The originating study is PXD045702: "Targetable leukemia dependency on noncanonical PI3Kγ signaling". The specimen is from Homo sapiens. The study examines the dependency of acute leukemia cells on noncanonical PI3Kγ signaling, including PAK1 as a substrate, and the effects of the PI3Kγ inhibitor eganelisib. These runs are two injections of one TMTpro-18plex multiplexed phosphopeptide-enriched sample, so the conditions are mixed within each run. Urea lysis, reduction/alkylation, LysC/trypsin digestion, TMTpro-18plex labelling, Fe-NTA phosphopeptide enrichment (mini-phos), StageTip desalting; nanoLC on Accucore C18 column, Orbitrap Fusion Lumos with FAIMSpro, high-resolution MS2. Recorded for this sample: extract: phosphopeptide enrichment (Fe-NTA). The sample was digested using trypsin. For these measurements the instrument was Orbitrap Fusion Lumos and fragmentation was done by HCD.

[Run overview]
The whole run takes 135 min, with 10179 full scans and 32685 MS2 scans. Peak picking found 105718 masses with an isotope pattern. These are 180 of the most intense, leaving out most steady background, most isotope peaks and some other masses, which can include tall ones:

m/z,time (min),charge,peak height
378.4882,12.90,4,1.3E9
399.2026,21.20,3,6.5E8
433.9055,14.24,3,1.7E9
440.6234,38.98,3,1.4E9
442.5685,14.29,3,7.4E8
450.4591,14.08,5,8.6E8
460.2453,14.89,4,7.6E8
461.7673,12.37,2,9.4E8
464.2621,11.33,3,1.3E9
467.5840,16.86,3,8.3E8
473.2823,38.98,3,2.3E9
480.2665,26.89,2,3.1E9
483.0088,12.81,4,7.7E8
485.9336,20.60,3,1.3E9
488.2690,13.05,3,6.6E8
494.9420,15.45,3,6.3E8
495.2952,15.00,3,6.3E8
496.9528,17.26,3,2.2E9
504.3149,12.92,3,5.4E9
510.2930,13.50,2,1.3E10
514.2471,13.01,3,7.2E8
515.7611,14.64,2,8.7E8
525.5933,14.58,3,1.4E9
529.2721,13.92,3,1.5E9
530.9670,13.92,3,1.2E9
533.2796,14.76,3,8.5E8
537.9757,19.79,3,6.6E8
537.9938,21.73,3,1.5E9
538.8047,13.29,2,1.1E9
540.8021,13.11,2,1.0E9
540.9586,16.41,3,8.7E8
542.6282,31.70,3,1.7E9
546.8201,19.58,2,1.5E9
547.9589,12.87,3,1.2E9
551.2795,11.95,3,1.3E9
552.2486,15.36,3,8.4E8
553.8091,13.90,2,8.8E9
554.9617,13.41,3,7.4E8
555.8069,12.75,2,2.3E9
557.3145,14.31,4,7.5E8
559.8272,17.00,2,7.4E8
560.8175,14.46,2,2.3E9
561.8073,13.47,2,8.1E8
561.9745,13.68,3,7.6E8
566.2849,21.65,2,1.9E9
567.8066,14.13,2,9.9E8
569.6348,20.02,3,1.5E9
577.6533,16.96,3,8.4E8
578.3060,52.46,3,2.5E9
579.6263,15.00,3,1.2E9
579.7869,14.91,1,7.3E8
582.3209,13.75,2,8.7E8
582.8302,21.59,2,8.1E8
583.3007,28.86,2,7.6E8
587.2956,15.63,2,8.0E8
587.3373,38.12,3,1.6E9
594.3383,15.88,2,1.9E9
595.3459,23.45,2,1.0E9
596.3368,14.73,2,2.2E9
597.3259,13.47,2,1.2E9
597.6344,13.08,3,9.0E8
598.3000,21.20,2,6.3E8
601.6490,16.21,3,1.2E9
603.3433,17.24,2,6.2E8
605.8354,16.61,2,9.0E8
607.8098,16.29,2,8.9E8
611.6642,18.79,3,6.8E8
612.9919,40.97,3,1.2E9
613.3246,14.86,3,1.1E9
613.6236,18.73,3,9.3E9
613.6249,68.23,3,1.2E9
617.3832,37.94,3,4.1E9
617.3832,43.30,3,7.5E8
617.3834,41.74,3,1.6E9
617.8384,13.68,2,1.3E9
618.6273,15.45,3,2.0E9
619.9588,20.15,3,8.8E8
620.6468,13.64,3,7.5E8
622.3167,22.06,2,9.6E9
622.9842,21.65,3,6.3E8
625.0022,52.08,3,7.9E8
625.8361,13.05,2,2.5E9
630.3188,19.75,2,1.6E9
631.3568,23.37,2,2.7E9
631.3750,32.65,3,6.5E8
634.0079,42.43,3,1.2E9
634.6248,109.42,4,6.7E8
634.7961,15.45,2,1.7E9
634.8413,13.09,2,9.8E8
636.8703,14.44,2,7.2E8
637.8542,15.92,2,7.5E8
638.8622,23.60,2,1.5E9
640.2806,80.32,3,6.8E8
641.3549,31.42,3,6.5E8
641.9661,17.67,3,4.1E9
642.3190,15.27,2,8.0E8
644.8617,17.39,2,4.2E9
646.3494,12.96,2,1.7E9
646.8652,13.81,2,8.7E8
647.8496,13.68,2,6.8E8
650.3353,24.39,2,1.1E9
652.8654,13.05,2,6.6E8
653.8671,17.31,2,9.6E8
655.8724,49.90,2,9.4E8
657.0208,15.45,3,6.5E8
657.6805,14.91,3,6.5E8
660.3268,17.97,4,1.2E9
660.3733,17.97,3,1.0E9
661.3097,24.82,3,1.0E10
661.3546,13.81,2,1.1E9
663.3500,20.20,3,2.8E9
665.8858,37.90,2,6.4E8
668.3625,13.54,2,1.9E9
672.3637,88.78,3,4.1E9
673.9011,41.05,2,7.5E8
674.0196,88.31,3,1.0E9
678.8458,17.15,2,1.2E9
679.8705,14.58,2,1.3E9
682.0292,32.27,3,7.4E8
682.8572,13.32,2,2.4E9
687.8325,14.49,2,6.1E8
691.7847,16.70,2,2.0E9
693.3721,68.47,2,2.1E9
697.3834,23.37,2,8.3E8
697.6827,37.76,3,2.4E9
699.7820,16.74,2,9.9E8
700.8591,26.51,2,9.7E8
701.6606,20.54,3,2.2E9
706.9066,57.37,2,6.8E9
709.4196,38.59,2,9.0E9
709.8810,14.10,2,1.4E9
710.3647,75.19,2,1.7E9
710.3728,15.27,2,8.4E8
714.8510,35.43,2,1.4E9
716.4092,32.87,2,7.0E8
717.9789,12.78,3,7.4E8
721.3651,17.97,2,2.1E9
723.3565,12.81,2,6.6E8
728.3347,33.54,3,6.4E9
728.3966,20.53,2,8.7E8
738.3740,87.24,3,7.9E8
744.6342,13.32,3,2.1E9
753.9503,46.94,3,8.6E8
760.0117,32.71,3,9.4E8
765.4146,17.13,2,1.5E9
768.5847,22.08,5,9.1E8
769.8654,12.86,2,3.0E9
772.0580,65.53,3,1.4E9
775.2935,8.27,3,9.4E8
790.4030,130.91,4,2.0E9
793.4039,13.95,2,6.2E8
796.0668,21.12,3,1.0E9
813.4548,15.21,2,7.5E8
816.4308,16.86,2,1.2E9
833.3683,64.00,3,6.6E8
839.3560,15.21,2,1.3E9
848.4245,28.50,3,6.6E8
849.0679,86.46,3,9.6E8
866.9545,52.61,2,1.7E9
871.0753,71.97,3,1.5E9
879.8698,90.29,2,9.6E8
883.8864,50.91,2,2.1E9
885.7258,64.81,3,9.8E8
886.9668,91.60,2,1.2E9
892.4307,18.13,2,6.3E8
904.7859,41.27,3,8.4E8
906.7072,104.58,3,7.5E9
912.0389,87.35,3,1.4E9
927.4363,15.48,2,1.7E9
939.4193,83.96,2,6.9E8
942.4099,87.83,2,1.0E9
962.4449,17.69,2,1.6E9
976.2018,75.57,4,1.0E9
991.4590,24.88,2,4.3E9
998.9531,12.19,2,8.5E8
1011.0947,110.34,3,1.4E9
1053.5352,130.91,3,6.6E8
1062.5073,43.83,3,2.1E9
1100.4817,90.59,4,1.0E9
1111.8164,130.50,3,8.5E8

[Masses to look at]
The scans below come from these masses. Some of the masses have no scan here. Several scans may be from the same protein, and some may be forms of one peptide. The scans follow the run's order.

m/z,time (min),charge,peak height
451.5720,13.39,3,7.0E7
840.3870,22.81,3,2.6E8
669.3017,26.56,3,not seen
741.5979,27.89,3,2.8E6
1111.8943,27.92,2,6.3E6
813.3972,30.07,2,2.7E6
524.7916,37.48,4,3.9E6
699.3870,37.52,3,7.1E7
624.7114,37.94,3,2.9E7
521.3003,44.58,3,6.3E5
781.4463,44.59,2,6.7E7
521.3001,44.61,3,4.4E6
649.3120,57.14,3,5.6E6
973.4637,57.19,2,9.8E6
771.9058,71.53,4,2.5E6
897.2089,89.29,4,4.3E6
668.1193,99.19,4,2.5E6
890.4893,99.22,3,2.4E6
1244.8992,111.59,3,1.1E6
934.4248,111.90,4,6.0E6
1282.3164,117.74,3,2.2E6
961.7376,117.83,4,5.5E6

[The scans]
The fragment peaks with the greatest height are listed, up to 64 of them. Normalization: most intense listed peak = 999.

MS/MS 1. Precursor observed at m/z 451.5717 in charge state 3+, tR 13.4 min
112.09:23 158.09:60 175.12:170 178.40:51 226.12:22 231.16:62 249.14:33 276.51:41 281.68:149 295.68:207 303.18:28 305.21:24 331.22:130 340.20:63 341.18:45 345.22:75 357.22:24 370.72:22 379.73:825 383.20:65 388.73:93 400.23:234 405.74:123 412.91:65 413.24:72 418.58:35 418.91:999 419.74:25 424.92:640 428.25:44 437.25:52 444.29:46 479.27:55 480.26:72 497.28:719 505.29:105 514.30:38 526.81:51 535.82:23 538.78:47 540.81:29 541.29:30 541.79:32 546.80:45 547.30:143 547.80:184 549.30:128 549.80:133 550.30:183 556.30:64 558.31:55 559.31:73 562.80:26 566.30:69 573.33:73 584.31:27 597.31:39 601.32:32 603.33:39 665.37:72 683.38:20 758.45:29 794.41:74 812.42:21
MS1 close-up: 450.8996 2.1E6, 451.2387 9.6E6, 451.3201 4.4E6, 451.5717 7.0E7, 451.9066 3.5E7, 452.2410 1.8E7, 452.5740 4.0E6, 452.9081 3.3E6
Peak assignments: 112.09 (imm(R-NH3)) | 158.09 (y1-NH3) | 175.12 (y1) | 226.12 (internal-PGA) | 231.16 (b1^2) | 249.14 (y5^2) | 295.68 (b2^2) | 303.18 (y3) | 305.21 (intact tag) | 345.22 (b3^2) | 379.73 (b4-H3PO4^2) | 383.20 (y4-NH3) | 400.23 (y4) | 418.91 (parent-H3PO4^3) | 428.25 (b5-H3PO4^2) | 480.26 (y5-NH3) | 497.28 (y5) | 505.29 (b7-H3PO4^2) | 540.81 (b8-H3PO4^2) | 566.30 (y6-H3PO4) | 573.33 (b2-NH3) | 665.37 (y7-H3PO4) | 758.45 (b4-H3PO4) | 794.41 (y8-H3PO4)
First choice: (tmtpro)-REVS(ph)PPGAR [99%]

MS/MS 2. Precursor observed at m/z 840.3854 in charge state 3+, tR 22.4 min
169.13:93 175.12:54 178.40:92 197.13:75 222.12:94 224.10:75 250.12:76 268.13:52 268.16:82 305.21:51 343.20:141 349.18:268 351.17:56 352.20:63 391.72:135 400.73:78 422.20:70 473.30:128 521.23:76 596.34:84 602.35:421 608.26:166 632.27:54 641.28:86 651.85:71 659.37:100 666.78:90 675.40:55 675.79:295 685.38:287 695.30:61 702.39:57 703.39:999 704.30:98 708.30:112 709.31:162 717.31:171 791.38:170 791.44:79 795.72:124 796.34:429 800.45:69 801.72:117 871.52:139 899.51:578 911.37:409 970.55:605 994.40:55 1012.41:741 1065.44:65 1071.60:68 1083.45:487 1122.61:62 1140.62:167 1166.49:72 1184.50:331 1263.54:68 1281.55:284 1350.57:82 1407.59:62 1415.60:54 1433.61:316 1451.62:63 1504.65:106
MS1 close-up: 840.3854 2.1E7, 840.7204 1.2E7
Peak assignments: nothing assigned
First choice: unidentified

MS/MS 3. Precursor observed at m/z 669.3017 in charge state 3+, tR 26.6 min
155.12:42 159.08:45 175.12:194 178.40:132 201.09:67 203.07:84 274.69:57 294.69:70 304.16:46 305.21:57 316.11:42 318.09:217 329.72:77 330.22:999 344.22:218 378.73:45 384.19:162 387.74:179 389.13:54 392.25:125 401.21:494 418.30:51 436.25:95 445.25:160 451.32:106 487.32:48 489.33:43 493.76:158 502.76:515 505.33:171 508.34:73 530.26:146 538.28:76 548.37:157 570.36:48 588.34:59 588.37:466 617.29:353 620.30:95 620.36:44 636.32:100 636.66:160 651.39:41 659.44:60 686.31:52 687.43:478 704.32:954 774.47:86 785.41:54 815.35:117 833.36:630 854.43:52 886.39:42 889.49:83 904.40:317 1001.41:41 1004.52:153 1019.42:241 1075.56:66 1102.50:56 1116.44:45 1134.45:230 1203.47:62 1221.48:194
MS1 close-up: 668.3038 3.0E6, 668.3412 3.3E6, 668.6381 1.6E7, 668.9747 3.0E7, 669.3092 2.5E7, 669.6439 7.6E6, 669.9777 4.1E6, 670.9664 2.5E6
Peak assignments: 175.12 (y1) | 201.09 (internal-AE) | 203.07 (internal-SD) | 304.16 (y2) | 305.21 (intact tag) | 316.11 (internal-DAE) | 318.09 (internal-SDD) | 384.19 (y3-NH3) | 389.13 (internal-SDDA) | 392.25 (b1) | 401.21 (y3) | 487.32 (b2-H2O) | 505.33 (b2) | 530.26 (y4) | 588.37 (b3-H3PO4) | 617.29 (y5) | 686.31 (y6-H2O) | 687.43 (b4-H3PO4) | 704.32 (y6) | 774.47 (b5-H3PO4) | 785.41 (b4) | 815.35 (y7-H2O) | 833.36 (y7) | 854.43 (b5-H2O) | 886.39 (y8-H2O) | 889.49 (b6-H3PO4) | 904.40 (y8) | 1001.41 (y9-H2O) | 1004.52 (b7-H3PO4) | 1019.42 (y9) | 1075.56 (b8-H3PO4) | 1102.50 (b7) | 1116.44 (y10-H2O) | 1134.45 (y10) | 1203.47 (y11-H2O) | 1221.48 (y11)
First choice: (tmtpro)-SLT(ph)VSDDAESSEPER [98%]

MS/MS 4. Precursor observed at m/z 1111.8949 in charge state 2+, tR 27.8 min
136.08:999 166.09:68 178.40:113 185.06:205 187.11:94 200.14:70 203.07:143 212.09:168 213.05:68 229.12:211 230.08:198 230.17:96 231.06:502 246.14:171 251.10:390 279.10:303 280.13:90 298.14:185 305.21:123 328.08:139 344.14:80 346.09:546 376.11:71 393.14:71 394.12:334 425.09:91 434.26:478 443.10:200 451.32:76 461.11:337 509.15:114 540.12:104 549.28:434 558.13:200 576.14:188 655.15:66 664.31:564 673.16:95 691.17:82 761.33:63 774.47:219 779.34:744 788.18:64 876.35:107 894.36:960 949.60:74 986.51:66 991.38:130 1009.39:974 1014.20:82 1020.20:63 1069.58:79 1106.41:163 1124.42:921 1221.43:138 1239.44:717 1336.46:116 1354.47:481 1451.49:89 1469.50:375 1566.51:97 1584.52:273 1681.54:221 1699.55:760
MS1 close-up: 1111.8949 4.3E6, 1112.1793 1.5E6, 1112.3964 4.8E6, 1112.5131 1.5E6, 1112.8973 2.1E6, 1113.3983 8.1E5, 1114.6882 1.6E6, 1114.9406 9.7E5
Peak assignments: 136.08 (imm(Y)) | 203.07 (internal-DD-CO) | 229.12 (y2-NH3) | 230.08 (internal-DN) | 231.06 (internal-DD) | 246.14 (y2) | 251.10 (internal-DY-CO) | 279.10 (internal-DY) | 305.21 (intact tag) | 344.14 (y3-NH3) | 346.09 (internal-DDD) | 393.14 (internal-YDN) | 394.12 (internal-DDY) | 434.26 (b1) | 461.11 (internal-DDDD) | 509.15 (internal-DDDY) | 549.28 (b2) | 664.31 (b3) | 761.33 (b4-H2O) | 779.34 (b4) | 876.35 (b5-H2O) | 894.36 (b5) | 991.38 (b6-H2O) | 1009.39 (b6) | 1106.41 (b7-H2O) | 1124.42 (b7) | 1221.43 (b8-H2O) | 1239.44 (b8) | 1336.46 (b9-H2O) | 1354.47 (b9) | 1451.49 (b10-H2O) | 1469.50 (b10) | 1566.51 (b11-H2O) | 1584.52 (b11) | 1681.54 (b12-H2O) | 1699.55 (b12)
First choice: (tmtpro)-EDDDDDDDDDDDYDNL [99%]

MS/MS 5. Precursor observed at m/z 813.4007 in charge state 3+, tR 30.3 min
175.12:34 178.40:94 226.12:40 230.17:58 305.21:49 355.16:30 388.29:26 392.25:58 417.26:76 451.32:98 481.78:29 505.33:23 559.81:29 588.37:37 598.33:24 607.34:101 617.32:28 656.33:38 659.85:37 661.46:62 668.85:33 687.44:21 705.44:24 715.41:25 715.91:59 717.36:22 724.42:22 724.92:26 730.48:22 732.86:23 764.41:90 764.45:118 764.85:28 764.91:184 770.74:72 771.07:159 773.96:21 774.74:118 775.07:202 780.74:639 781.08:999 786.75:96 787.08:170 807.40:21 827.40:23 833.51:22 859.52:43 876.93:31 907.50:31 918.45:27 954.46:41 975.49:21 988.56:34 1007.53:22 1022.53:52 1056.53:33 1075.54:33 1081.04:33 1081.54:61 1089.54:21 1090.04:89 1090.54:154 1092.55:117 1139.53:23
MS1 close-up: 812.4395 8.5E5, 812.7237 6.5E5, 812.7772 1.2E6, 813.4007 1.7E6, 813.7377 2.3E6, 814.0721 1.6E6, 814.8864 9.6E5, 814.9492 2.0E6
Against scan 3, the neutral mass is about 432.30 Da heavier. Shared peaks include scan 3's b1 and b2. Shifted by that mass: that scan's y3 to 833.51 (y4 here).
Peak assignments: 305.21 (intact tag) | 392.25 (b1) | 417.26 (y4^2) | 451.32 (y1) | 481.78 (y5^2) | 505.33 (b2) | 559.81 (y7-H3PO4^2) | 588.37 (b3-H2O) | 659.85 (y9-H3PO4^2) | 687.44 (b4-H2O) | 705.44 (b4) | 717.36 (y10-H3PO4^2) | 780.74 (parent-H3PO4^3) | 781.08 (parent-H3PO4^3 isotope) | 807.40 (parent-H2O^3) | 833.51 (y4) | 907.50 (b6) | 918.45 (y14-H3PO4^2) | 1022.53 (b7)
First choice: (tmtpro)-SLTVSDDAESS(ph)EPERK(tmtpro) [55%]; alternatively (tmtpro)-SLTVSDDAES(ph)SEPERK(tmtpro) [40%]
Localization is not certain.

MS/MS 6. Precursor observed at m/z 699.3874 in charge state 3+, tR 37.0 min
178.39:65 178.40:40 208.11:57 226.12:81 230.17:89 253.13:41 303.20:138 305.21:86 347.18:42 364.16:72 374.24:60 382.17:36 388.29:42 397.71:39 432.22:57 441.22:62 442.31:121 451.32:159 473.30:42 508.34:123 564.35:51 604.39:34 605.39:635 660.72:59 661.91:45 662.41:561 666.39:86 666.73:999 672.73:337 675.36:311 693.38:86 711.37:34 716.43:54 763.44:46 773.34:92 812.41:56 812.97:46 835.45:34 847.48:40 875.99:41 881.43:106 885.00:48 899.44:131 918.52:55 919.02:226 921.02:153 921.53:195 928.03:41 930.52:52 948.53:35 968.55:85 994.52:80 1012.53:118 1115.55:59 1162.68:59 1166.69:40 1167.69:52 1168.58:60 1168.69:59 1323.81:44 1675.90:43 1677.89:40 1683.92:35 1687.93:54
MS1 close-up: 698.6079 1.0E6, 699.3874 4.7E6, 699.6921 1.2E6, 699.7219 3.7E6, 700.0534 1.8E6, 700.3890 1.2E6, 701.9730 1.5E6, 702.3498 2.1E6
Peak assignments: 305.21 (intact tag) | 442.31 (y2^2) | 451.32 (y1) | 473.30 (b2-H3PO4) | 564.35 (y4^2) | 662.41 (y6^2) | 666.73 (parent-H3PO4^3) | 675.36 (b4-H3PO4) | 763.44 (y8^2) | 773.34 (b4) | 812.97 (y9^2) | 1115.55 (b8-H3PO4) | 1323.81 (y6)
First choice: (tmtpro)-S(ph)VSDPVEDK(tmtpro)K(tmtpro) [98%]

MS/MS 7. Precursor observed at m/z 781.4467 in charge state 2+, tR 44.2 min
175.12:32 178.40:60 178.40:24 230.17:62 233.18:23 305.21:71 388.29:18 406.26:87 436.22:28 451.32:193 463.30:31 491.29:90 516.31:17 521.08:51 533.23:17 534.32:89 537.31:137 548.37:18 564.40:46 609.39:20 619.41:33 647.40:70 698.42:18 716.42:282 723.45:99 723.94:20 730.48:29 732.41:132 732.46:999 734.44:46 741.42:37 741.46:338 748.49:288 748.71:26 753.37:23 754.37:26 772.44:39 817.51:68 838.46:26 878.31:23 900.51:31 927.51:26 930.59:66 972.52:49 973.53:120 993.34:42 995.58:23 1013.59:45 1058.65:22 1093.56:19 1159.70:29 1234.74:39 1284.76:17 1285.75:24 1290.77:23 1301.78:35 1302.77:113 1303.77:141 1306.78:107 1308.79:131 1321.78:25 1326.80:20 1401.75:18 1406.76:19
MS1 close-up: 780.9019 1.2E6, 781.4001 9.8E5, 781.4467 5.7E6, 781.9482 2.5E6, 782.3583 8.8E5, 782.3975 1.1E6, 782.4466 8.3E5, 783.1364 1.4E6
Peak assignments: 305.21 (intact tag) | 406.26 (b1) | 451.32 (y1) | 516.31 (b2-H2O) | 534.32 (b2) | 564.40 (y2) | 619.41 (a3) | 647.40 (b3) | 716.42 (b4-H3PO4) | 730.48 (y4-H2O) | 732.46 (parent-H3PO4^2) | 748.49 (y4) | 772.44 (parent-H2O^2) | 817.51 (y5-H3PO4) | 900.51 (b6-H3PO4) | 930.59 (y6-H3PO4) | 1013.59 (b7-H3PO4) | 1058.65 (y7-H3PO4) | 1093.56 (b7-H2O)
First choice: (tmtpro)-TQLS(ph)PSIK(tmtpro) [98%]

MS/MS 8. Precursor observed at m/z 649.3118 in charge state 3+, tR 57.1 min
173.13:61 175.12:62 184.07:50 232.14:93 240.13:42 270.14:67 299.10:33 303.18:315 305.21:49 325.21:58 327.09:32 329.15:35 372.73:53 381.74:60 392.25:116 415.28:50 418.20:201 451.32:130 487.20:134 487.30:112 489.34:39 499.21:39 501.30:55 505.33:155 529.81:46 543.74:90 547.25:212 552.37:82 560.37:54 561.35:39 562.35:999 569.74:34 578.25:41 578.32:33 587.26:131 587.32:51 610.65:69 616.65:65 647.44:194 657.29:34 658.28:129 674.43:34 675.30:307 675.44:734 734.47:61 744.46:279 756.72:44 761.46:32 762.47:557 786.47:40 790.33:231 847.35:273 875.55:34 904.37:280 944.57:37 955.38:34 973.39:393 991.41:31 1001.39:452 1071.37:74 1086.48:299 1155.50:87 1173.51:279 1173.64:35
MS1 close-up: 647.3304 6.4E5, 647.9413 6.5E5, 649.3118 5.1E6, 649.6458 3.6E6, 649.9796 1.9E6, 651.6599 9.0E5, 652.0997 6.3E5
Peak assignments: 175.12 (y1) | 232.14 (y2) | 303.18 (y3) | 305.21 (intact tag) | 329.15 (y6-H2O^2) | 392.25 (b1) | 418.20 (y4) | 487.20 (y10-H3PO4^2) | 505.33 (b2) | 543.74 (y11-H3PO4^2) | 547.25 (y5) | 562.35 (b3) | 587.26 (y12-H3PO4^2) | 616.65 (parent-H3PO4^3) | 647.44 (a4) | 657.29 (y6-H2O) | 658.28 (y6-NH3) | 675.30 (y6) | 675.44 (b4) | 734.47 (a5) | 744.46 (b5-H2O) | 762.47 (b5) | 790.33 (y7) | 847.35 (y8) | 875.55 (b6) | 904.37 (y9) | 944.57 (b7-H3PO4) | 973.39 (y10-H3PO4) | 1071.37 (y10) | 1086.48 (y11-H3PO4) | 1173.51 (y12-H3PO4) | 1173.64 (b10-H3PO4)
First choice: (tmtpro)-SLGLSLS(ph)GGDQEDAGR [99%]

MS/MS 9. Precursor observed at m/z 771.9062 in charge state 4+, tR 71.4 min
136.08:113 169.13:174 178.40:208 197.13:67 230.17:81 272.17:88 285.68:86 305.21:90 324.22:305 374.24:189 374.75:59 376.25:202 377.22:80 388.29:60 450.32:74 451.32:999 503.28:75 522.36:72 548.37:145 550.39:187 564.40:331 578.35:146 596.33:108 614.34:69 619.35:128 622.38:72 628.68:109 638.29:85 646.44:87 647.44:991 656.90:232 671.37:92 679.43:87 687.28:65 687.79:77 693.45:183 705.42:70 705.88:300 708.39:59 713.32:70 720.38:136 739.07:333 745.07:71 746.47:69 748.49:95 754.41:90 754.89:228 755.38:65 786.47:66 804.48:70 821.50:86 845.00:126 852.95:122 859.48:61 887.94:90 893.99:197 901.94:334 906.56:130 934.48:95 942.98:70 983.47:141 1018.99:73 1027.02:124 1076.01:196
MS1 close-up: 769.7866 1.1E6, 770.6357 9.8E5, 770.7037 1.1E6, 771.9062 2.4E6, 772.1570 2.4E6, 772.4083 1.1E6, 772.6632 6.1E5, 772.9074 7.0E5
Peak assignments: 136.08 (imm(Y)) | 305.21 (intact tag) | 376.25 (b1) | 451.32 (y1) | 564.40 (y2) | 578.35 (b3) | 614.34 (b9^2) | 693.45 (y3) | 720.38 (b11^2) | 754.89 (b12-H3PO4^2) | 804.48 (y4-NH3) | 821.50 (y4) | 852.95 (b14-H3PO4^2) | 901.94 (b14^2) | 934.48 (b15-H3PO4^2) | 983.47 (b15^2) | 1018.99 (b16^2) | 1027.02 (b17-H3PO4^2) | 1076.01 (b17^2)
First choice: (tmtpro)-ATTPPNQGRPDS(ph)PVYANLQELK(tmtpro) [99%]

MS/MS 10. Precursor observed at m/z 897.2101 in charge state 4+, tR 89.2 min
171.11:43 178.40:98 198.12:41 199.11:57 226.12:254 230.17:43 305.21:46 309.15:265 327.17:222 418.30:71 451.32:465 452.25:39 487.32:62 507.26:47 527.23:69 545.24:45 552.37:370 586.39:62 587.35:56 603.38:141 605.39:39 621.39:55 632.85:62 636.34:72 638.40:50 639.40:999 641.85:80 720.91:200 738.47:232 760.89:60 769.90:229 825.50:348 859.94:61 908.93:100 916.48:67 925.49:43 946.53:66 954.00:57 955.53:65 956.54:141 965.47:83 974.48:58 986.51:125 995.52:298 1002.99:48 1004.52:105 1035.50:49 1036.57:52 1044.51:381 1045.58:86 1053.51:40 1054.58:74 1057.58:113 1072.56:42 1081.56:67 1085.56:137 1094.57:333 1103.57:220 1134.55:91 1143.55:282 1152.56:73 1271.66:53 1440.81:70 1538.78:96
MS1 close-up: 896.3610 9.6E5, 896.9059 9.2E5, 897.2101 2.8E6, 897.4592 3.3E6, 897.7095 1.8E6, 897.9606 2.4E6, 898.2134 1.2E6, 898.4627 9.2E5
Peak assignments: 171.11 (internal-LG) | 198.12 (internal-PQ-CO) | 199.11 (internal-PT) | 226.12 (internal-PQ) | 305.21 (intact tag) | 309.15 (internal-TPQ-H2O) | 327.17 (internal-TPQ) | 418.30 (b1) | 451.32 (y1) | 487.32 (b2-H3PO4) | 545.24 (internal-PQTMS) | 552.37 (y2) | 586.39 (b3-H3PO4) | 587.35 (b9-H3PO4^2) | 621.39 (y3-H2O) | 632.85 (y9-H2O^2) | 636.34 (b9^2) | 639.40 (y3) | 641.85 (y9^2) | 738.47 (y4) | 769.90 (b12-H3PO4^2) | 825.50 (y5) | 908.93 (b14-H2O^2) | 925.49 (b15-H3PO4^2) | 954.00 (b16-H3PO4^2) | 956.54 (y6) | 965.47 (b15-H2O^2) | 974.48 (b15^2) | 1002.99 (b16^2) | 1004.52 (b17-H3PO4^2) | 1044.51 (b17-H2O^2) | 1053.51 (b17^2) | 1057.58 (y7) | 1103.57 (b19-H3PO4^2) | 1143.55 (b19-H2O^2) | 1152.56 (b19^2) | 1271.66 (b9) | 1538.78 (b12-H3PO4)
First choice: (tmtpro)-LS(ph)VGSVTSRPST(ph)PTLGTPTPQTMSVSTK(tmtpro) [55%]; alternatively (tmtpro)-LS(ph)VGSVTSRPS(ph)TPTLGTPTPQTMSVSTK(tmtpro) [30%]; alternatively (tmtpro)-LSVGS(ph)VTSRPST(ph)PTLGTPTPQTMSVSTK(tmtpro) [5%]
Localization is not certain.

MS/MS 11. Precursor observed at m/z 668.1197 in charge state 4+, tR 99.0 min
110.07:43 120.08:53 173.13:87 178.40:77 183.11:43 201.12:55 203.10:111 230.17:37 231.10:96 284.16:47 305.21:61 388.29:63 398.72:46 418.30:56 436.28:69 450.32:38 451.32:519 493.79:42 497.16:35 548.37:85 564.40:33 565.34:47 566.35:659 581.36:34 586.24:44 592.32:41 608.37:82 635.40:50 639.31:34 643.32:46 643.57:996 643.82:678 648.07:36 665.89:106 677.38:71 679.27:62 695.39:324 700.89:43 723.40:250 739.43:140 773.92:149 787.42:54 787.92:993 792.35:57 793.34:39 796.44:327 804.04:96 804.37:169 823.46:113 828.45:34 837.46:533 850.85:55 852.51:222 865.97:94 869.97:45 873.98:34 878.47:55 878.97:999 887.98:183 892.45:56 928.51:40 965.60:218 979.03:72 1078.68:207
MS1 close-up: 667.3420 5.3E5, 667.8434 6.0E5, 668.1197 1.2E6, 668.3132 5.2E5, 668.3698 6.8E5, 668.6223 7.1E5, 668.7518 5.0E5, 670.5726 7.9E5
Peak assignments: 110.07 (imm(H)) | 173.13 (internal-VT-CO) | 183.11 (internal-VT-H2O) | 201.12 (internal-VT) | 203.10 (internal-TE-CO) | 231.10 (internal-TE) | 305.21 (intact tag) | 398.72 (y4^2) | 418.30 (b1) | 451.32 (y1) | 497.16 (internal-HDDE) | 566.35 (y2) | 581.36 (b2) | 608.37 (b8^2) | 665.89 (b9^2) | 677.38 (y3-H2O) | 695.39 (y3) | 723.40 (b10^2) | 739.43 (b4) | 787.92 (b11^2) | 796.44 (y4) | 828.45 (b12-H2O^2) | 837.46 (b12^2) | 852.51 (b5) | 878.47 (y5-NH3) | 878.97 (b13-H2O^2) | 887.98 (b13^2) | 928.51 (b14-H2O^2) | 965.60 (b6) | 979.03 (b15-H2O^2) | 1078.68 (b7)
First choice: (tmtpro)-IYSALILHDDEVTVTEDK(tmtpro) [99%]

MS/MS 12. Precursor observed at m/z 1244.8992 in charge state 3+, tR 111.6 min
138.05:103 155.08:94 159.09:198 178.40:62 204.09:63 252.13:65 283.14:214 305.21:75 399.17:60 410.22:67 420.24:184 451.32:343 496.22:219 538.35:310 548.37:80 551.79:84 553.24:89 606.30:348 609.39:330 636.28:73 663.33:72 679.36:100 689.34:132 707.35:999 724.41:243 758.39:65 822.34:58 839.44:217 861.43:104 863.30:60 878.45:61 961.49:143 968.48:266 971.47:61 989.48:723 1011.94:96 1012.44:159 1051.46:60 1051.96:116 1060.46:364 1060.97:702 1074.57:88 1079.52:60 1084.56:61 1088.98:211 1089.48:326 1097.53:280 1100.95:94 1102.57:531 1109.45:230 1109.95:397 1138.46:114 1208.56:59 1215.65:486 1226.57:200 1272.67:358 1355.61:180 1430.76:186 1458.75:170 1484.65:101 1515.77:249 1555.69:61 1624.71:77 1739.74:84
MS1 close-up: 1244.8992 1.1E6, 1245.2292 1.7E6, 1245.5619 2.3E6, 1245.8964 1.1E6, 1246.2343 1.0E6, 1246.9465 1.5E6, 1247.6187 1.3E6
Peak assignments: 155.08 (internal-PG) | 159.09 (imm(W)) | 252.13 (internal-GPP) | 283.14 (internal-PGQ) | 305.21 (intact tag) | 399.17 (internal-PWD) | 420.24 (b1) | 451.32 (y1) | 496.22 (internal-PPWD) | 538.35 (y2) | 606.30 (b3) | 609.39 (y3) | 679.36 (a4) | 689.34 (b4-H2O) | 707.35 (b4) | 724.41 (y4) | 839.44 (y5) | 861.43 (b6) | 961.49 (a7) | 968.48 (y6) | 971.47 (b7-H2O) | 989.48 (b7) | 1011.94 (y15-H3PO4^2) | 1012.44 (y15-H3PO4^2 isotope) | 1060.46 (y16-H3PO4^2) | 1060.97 (y16-H3PO4^2 isotope) | 1074.57 (a8) | 1079.52 (y7-H2O) | 1084.56 (b8-H2O) | 1088.98 (y17-H3PO4^2) | 1089.48 (y17-H3PO4^2 isotope) | 1097.53 (y7) | 1100.95 (y16-NH3^2) | 1102.57 (b8) | 1109.45 (y16^2) | 1109.95 (y16^2 isotope) | 1208.56 (y8-H2O) | 1215.65 (b9) | 1226.57 (y8) | 1272.67 (b10) | 1355.61 (y9) | 1430.76 (a11) | 1458.75 (b11) | 1484.65 (y10) | 1515.77 (b12) | 1555.69 (y11) | 1624.71 (y12-H3PO4) | 1739.74 (y13-H3PO4)
First choice: (tmtpro)-DGETPGQILGWGPPWDS(ph)AEEEEEDDASK(tmtpro) [99%]

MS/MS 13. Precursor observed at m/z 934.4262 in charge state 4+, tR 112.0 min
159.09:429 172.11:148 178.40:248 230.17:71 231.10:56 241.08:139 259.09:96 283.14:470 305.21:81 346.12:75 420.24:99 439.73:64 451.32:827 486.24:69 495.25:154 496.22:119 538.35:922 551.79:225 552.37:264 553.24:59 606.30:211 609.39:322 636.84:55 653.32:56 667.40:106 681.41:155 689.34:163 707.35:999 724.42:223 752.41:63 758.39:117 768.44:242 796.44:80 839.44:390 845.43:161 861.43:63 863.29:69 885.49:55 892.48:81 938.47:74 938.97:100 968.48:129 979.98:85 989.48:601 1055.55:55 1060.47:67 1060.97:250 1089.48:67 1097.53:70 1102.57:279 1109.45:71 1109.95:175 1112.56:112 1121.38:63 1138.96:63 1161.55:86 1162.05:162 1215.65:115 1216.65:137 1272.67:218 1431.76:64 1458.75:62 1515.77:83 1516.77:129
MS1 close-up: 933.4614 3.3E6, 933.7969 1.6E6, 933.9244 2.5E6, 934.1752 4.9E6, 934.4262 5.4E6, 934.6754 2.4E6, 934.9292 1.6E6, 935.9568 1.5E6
Peak assignments: 159.09 (imm(W)) | 231.10 (internal-ET) | 241.08 (internal-EE-H2O) | 259.09 (internal-EE) | 283.14 (internal-PGQ) | 305.21 (intact tag) | 420.24 (b1) | 451.32 (y1) | 496.22 (internal-PPWD) | 538.35 (y2) | 606.30 (b3) | 609.39 (y3) | 689.34 (b4-H2O) | 707.35 (b4) | 724.42 (y4) | 839.44 (y5) | 861.43 (b6) | 968.48 (y6) | 989.48 (b7) | 1060.47 (y16-H3PO4^2) | 1060.97 (y16-H3PO4^2 isotope) | 1097.53 (y7) | 1102.57 (b8) | 1109.45 (y16^2) | 1109.95 (y16^2 isotope) | 1215.65 (b9) | 1216.65 (b9 isotope) | 1272.67 (b10) | 1458.75 (b11) | 1515.77 (b12) | 1516.77 (b12 isotope)
First choice: (tmtpro)-DGETPGQILGWGPPWDS(ph)AEEEEEDDASK(tmtpro) isolated at M+2 [99%]

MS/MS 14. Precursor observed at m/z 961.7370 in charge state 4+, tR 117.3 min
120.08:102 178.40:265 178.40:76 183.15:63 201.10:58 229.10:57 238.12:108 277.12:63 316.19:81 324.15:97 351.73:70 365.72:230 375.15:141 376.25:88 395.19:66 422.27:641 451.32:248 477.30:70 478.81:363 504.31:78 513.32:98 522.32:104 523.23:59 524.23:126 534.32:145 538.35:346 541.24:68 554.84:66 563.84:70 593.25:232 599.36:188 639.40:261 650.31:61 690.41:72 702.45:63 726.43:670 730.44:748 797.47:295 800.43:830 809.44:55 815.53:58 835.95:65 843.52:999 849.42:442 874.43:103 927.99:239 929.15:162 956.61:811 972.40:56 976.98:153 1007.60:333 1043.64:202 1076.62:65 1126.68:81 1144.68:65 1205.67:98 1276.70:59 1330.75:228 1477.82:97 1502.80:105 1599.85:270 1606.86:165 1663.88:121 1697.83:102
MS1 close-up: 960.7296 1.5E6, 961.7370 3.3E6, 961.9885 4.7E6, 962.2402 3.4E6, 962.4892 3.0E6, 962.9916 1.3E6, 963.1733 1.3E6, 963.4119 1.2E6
Peak assignments: 120.08 (imm(F)) | 201.10 (internal-PM-CO) | 229.10 (internal-PM) | 277.12 (internal-FE) | 324.15 (internal-PPE) | 375.15 (internal-STAD) | 376.25 (b1) | 395.19 (internal-APPE) | 451.32 (y1) | 477.30 (b2) | 504.31 (y7^2) | 524.23 (internal-PPEAE) | 534.32 (b3) | 538.35 (y2) | 639.40 (y3) | 702.45 (a5) | 726.43 (y4) | 730.44 (b5) | 797.47 (y5) | 800.43 (y13-H3PO4^2) | 815.53 (a6) | 835.95 (y14-H3PO4^2) | 843.52 (b6) | 849.42 (y13^2) | 927.99 (y16-H3PO4^2) | 956.61 (b7) | 976.98 (y16^2) | 1007.60 (y7) | 1043.64 (b8) | 1076.62 (y8-H3PO4) | 1126.68 (b9-H2O) | 1144.68 (b9) | 1205.67 (y9-H3PO4) | 1276.70 (y10-H3PO4) | 1330.75 (b11) | 1477.82 (b12) | 1502.80 (y12-H3PO4) | 1599.85 (y13-H3PO4) | 1606.86 (b13) | 1663.88 (b14) | 1697.83 (y13)
First choice: (tmtpro)-ATGPVLISTADFEGPMPSAPPEAES(ph)PLASTSK(tmtpro) [99%]

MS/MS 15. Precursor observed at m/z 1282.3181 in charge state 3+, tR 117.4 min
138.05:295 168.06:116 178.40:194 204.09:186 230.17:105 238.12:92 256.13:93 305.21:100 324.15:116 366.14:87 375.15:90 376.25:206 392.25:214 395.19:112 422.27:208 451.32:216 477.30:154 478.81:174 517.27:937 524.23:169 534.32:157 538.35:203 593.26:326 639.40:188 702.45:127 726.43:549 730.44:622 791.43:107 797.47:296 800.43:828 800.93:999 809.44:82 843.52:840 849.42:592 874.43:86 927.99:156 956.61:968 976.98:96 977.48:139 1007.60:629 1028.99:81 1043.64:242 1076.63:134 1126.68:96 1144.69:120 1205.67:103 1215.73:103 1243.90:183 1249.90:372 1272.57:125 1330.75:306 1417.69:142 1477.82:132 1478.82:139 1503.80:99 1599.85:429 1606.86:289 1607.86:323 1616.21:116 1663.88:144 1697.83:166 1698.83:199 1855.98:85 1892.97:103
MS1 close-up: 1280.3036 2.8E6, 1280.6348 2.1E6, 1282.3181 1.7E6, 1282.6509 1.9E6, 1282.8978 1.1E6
Peak assignments: 238.12 (internal-TGP-H2O) | 256.13 (internal-TGP) | 305.21 (intact tag) | 324.15 (internal-PPE) | 375.15 (internal-STAD) | 376.25 (b1) | 395.19 (internal-APPE) | 451.32 (y1) | 477.30 (b2) | 524.23 (internal-PPEAE) | 534.32 (b3) | 538.35 (y2) | 639.40 (y3) | 702.45 (a5) | 726.43 (y4) | 730.44 (b5) | 797.47 (y5) | 800.43 (y13-H3PO4^2) | 800.93 (y13-H3PO4^2 isotope) | 843.52 (b6) | 849.42 (y13^2) | 927.99 (y16-H3PO4^2) | 956.61 (b7) | 976.98 (y16^2) | 977.48 (y16^2 isotope) | 1007.60 (y7) | 1043.64 (b8) | 1076.63 (y8-H3PO4) | 1126.68 (b9-H2O) | 1144.69 (b9) | 1205.67 (y9-H3PO4) | 1215.73 (b10) | 1330.75 (b11) | 1477.82 (b12) | 1478.82 (b12 isotope) | 1599.85 (y13-H3PO4) | 1606.86 (b13) | 1607.86 (b13 isotope) | 1663.88 (b14) | 1697.83 (y13) | 1698.83 (y13 isotope)
First choice: (tmtpro)-ATGPVLISTADFEGPMPSAPPEAES(ph)PLASTSK(tmtpro) isolated at M+1 [99%]

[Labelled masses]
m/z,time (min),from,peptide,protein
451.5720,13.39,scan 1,(tmtpro)-REVS(ph)PPGAR,BOD1L1
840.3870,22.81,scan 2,no label,-
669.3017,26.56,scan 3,(tmtpro)-SLT(ph)VSDDAESSEPER,BOD1L1
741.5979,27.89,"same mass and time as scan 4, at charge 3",(tmtpro)-EDDDDDDDDDDDYDNL,TAF9
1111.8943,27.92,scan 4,(tmtpro)-EDDDDDDDDDDDYDNL,TAF9
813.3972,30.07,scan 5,(tmtpro)-SLTVSDDAESS(ph)EPERK(tmtpro) (site uncertain),BOD1L1
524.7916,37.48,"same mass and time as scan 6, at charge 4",(tmtpro)-S(ph)VSDPVEDK(tmtpro)K(tmtpro),BOD1L1
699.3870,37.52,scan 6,(tmtpro)-S(ph)VSDPVEDK(tmtpro)K(tmtpro),BOD1L1
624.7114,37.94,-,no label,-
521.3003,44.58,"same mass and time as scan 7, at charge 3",(tmtpro)-TQLS(ph)PSIK(tmtpro),BOD1L1
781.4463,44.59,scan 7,(tmtpro)-TQLS(ph)PSIK(tmtpro),BOD1L1
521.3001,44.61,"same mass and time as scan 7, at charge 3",(tmtpro)-TQLS(ph)PSIK(tmtpro),BOD1L1
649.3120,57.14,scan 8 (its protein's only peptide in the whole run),(tmtpro)-SLGLSLS(ph)GGDQEDAGR,NAGK (rests on one peptide)
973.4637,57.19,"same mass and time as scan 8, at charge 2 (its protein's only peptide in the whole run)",(tmtpro)-SLGLSLS(ph)GGDQEDAGR,NAGK (rests on one peptide)
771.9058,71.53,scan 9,(tmtpro)-ATTPPNQGRPDS(ph)PVYANLQELK(tmtpro),ARHGAP12
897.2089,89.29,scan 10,(tmtpro)-LS(ph)VGSVTSRPST(ph)PTLGTPTPQTMSVSTK(tmtpro) (site uncertain),TAF9
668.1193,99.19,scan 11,(tmtpro)-IYSALILHDDEVTVTEDK(tmtpro),RPLP1
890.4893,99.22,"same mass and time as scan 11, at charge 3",(tmtpro)-IYSALILHDDEVTVTEDK(tmtpro),RPLP1
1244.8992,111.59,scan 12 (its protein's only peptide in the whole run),(tmtpro)-DGETPGQILGWGPPWDS(ph)AEEEEEDDASK(tmtpro),NFKBIL1 (rests on one peptide)
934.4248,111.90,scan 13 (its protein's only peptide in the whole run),(tmtpro)-DGETPGQILGWGPPWDS(ph)AEEEEEDDASK(tmtpro) isolated at M+2,NFKBIL1 (rests on one peptide)
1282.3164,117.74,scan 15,(tmtpro)-ATGPVLISTADFEGPMPSAPPEAES(ph)PLASTSK(tmtpro) isolated at M+1,BOD1L1
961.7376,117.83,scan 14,(tmtpro)-ATGPVLISTADFEGPMPSAPPEAES(ph)PLASTSK(tmtpro),BOD1L1

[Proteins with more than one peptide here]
- Scans 1, 3, 5, 6, 7, 14 and 15: 6 peptides of Biorientation of chromosomes in cell division protein 1-like 1 (BOD1L1, Q8NFC6). These scans cover residues 2179-2210, 2954-2969, 2973-2982, 3016-3023 and 3026-3034 of its 3051 residues.
- Scans 4 and 10: 2 peptides of Transcription initiation factor TFIID subunit 9 (TAF9, Q16594). These scans cover residues 148-175 and 249-264 of its 264 residues.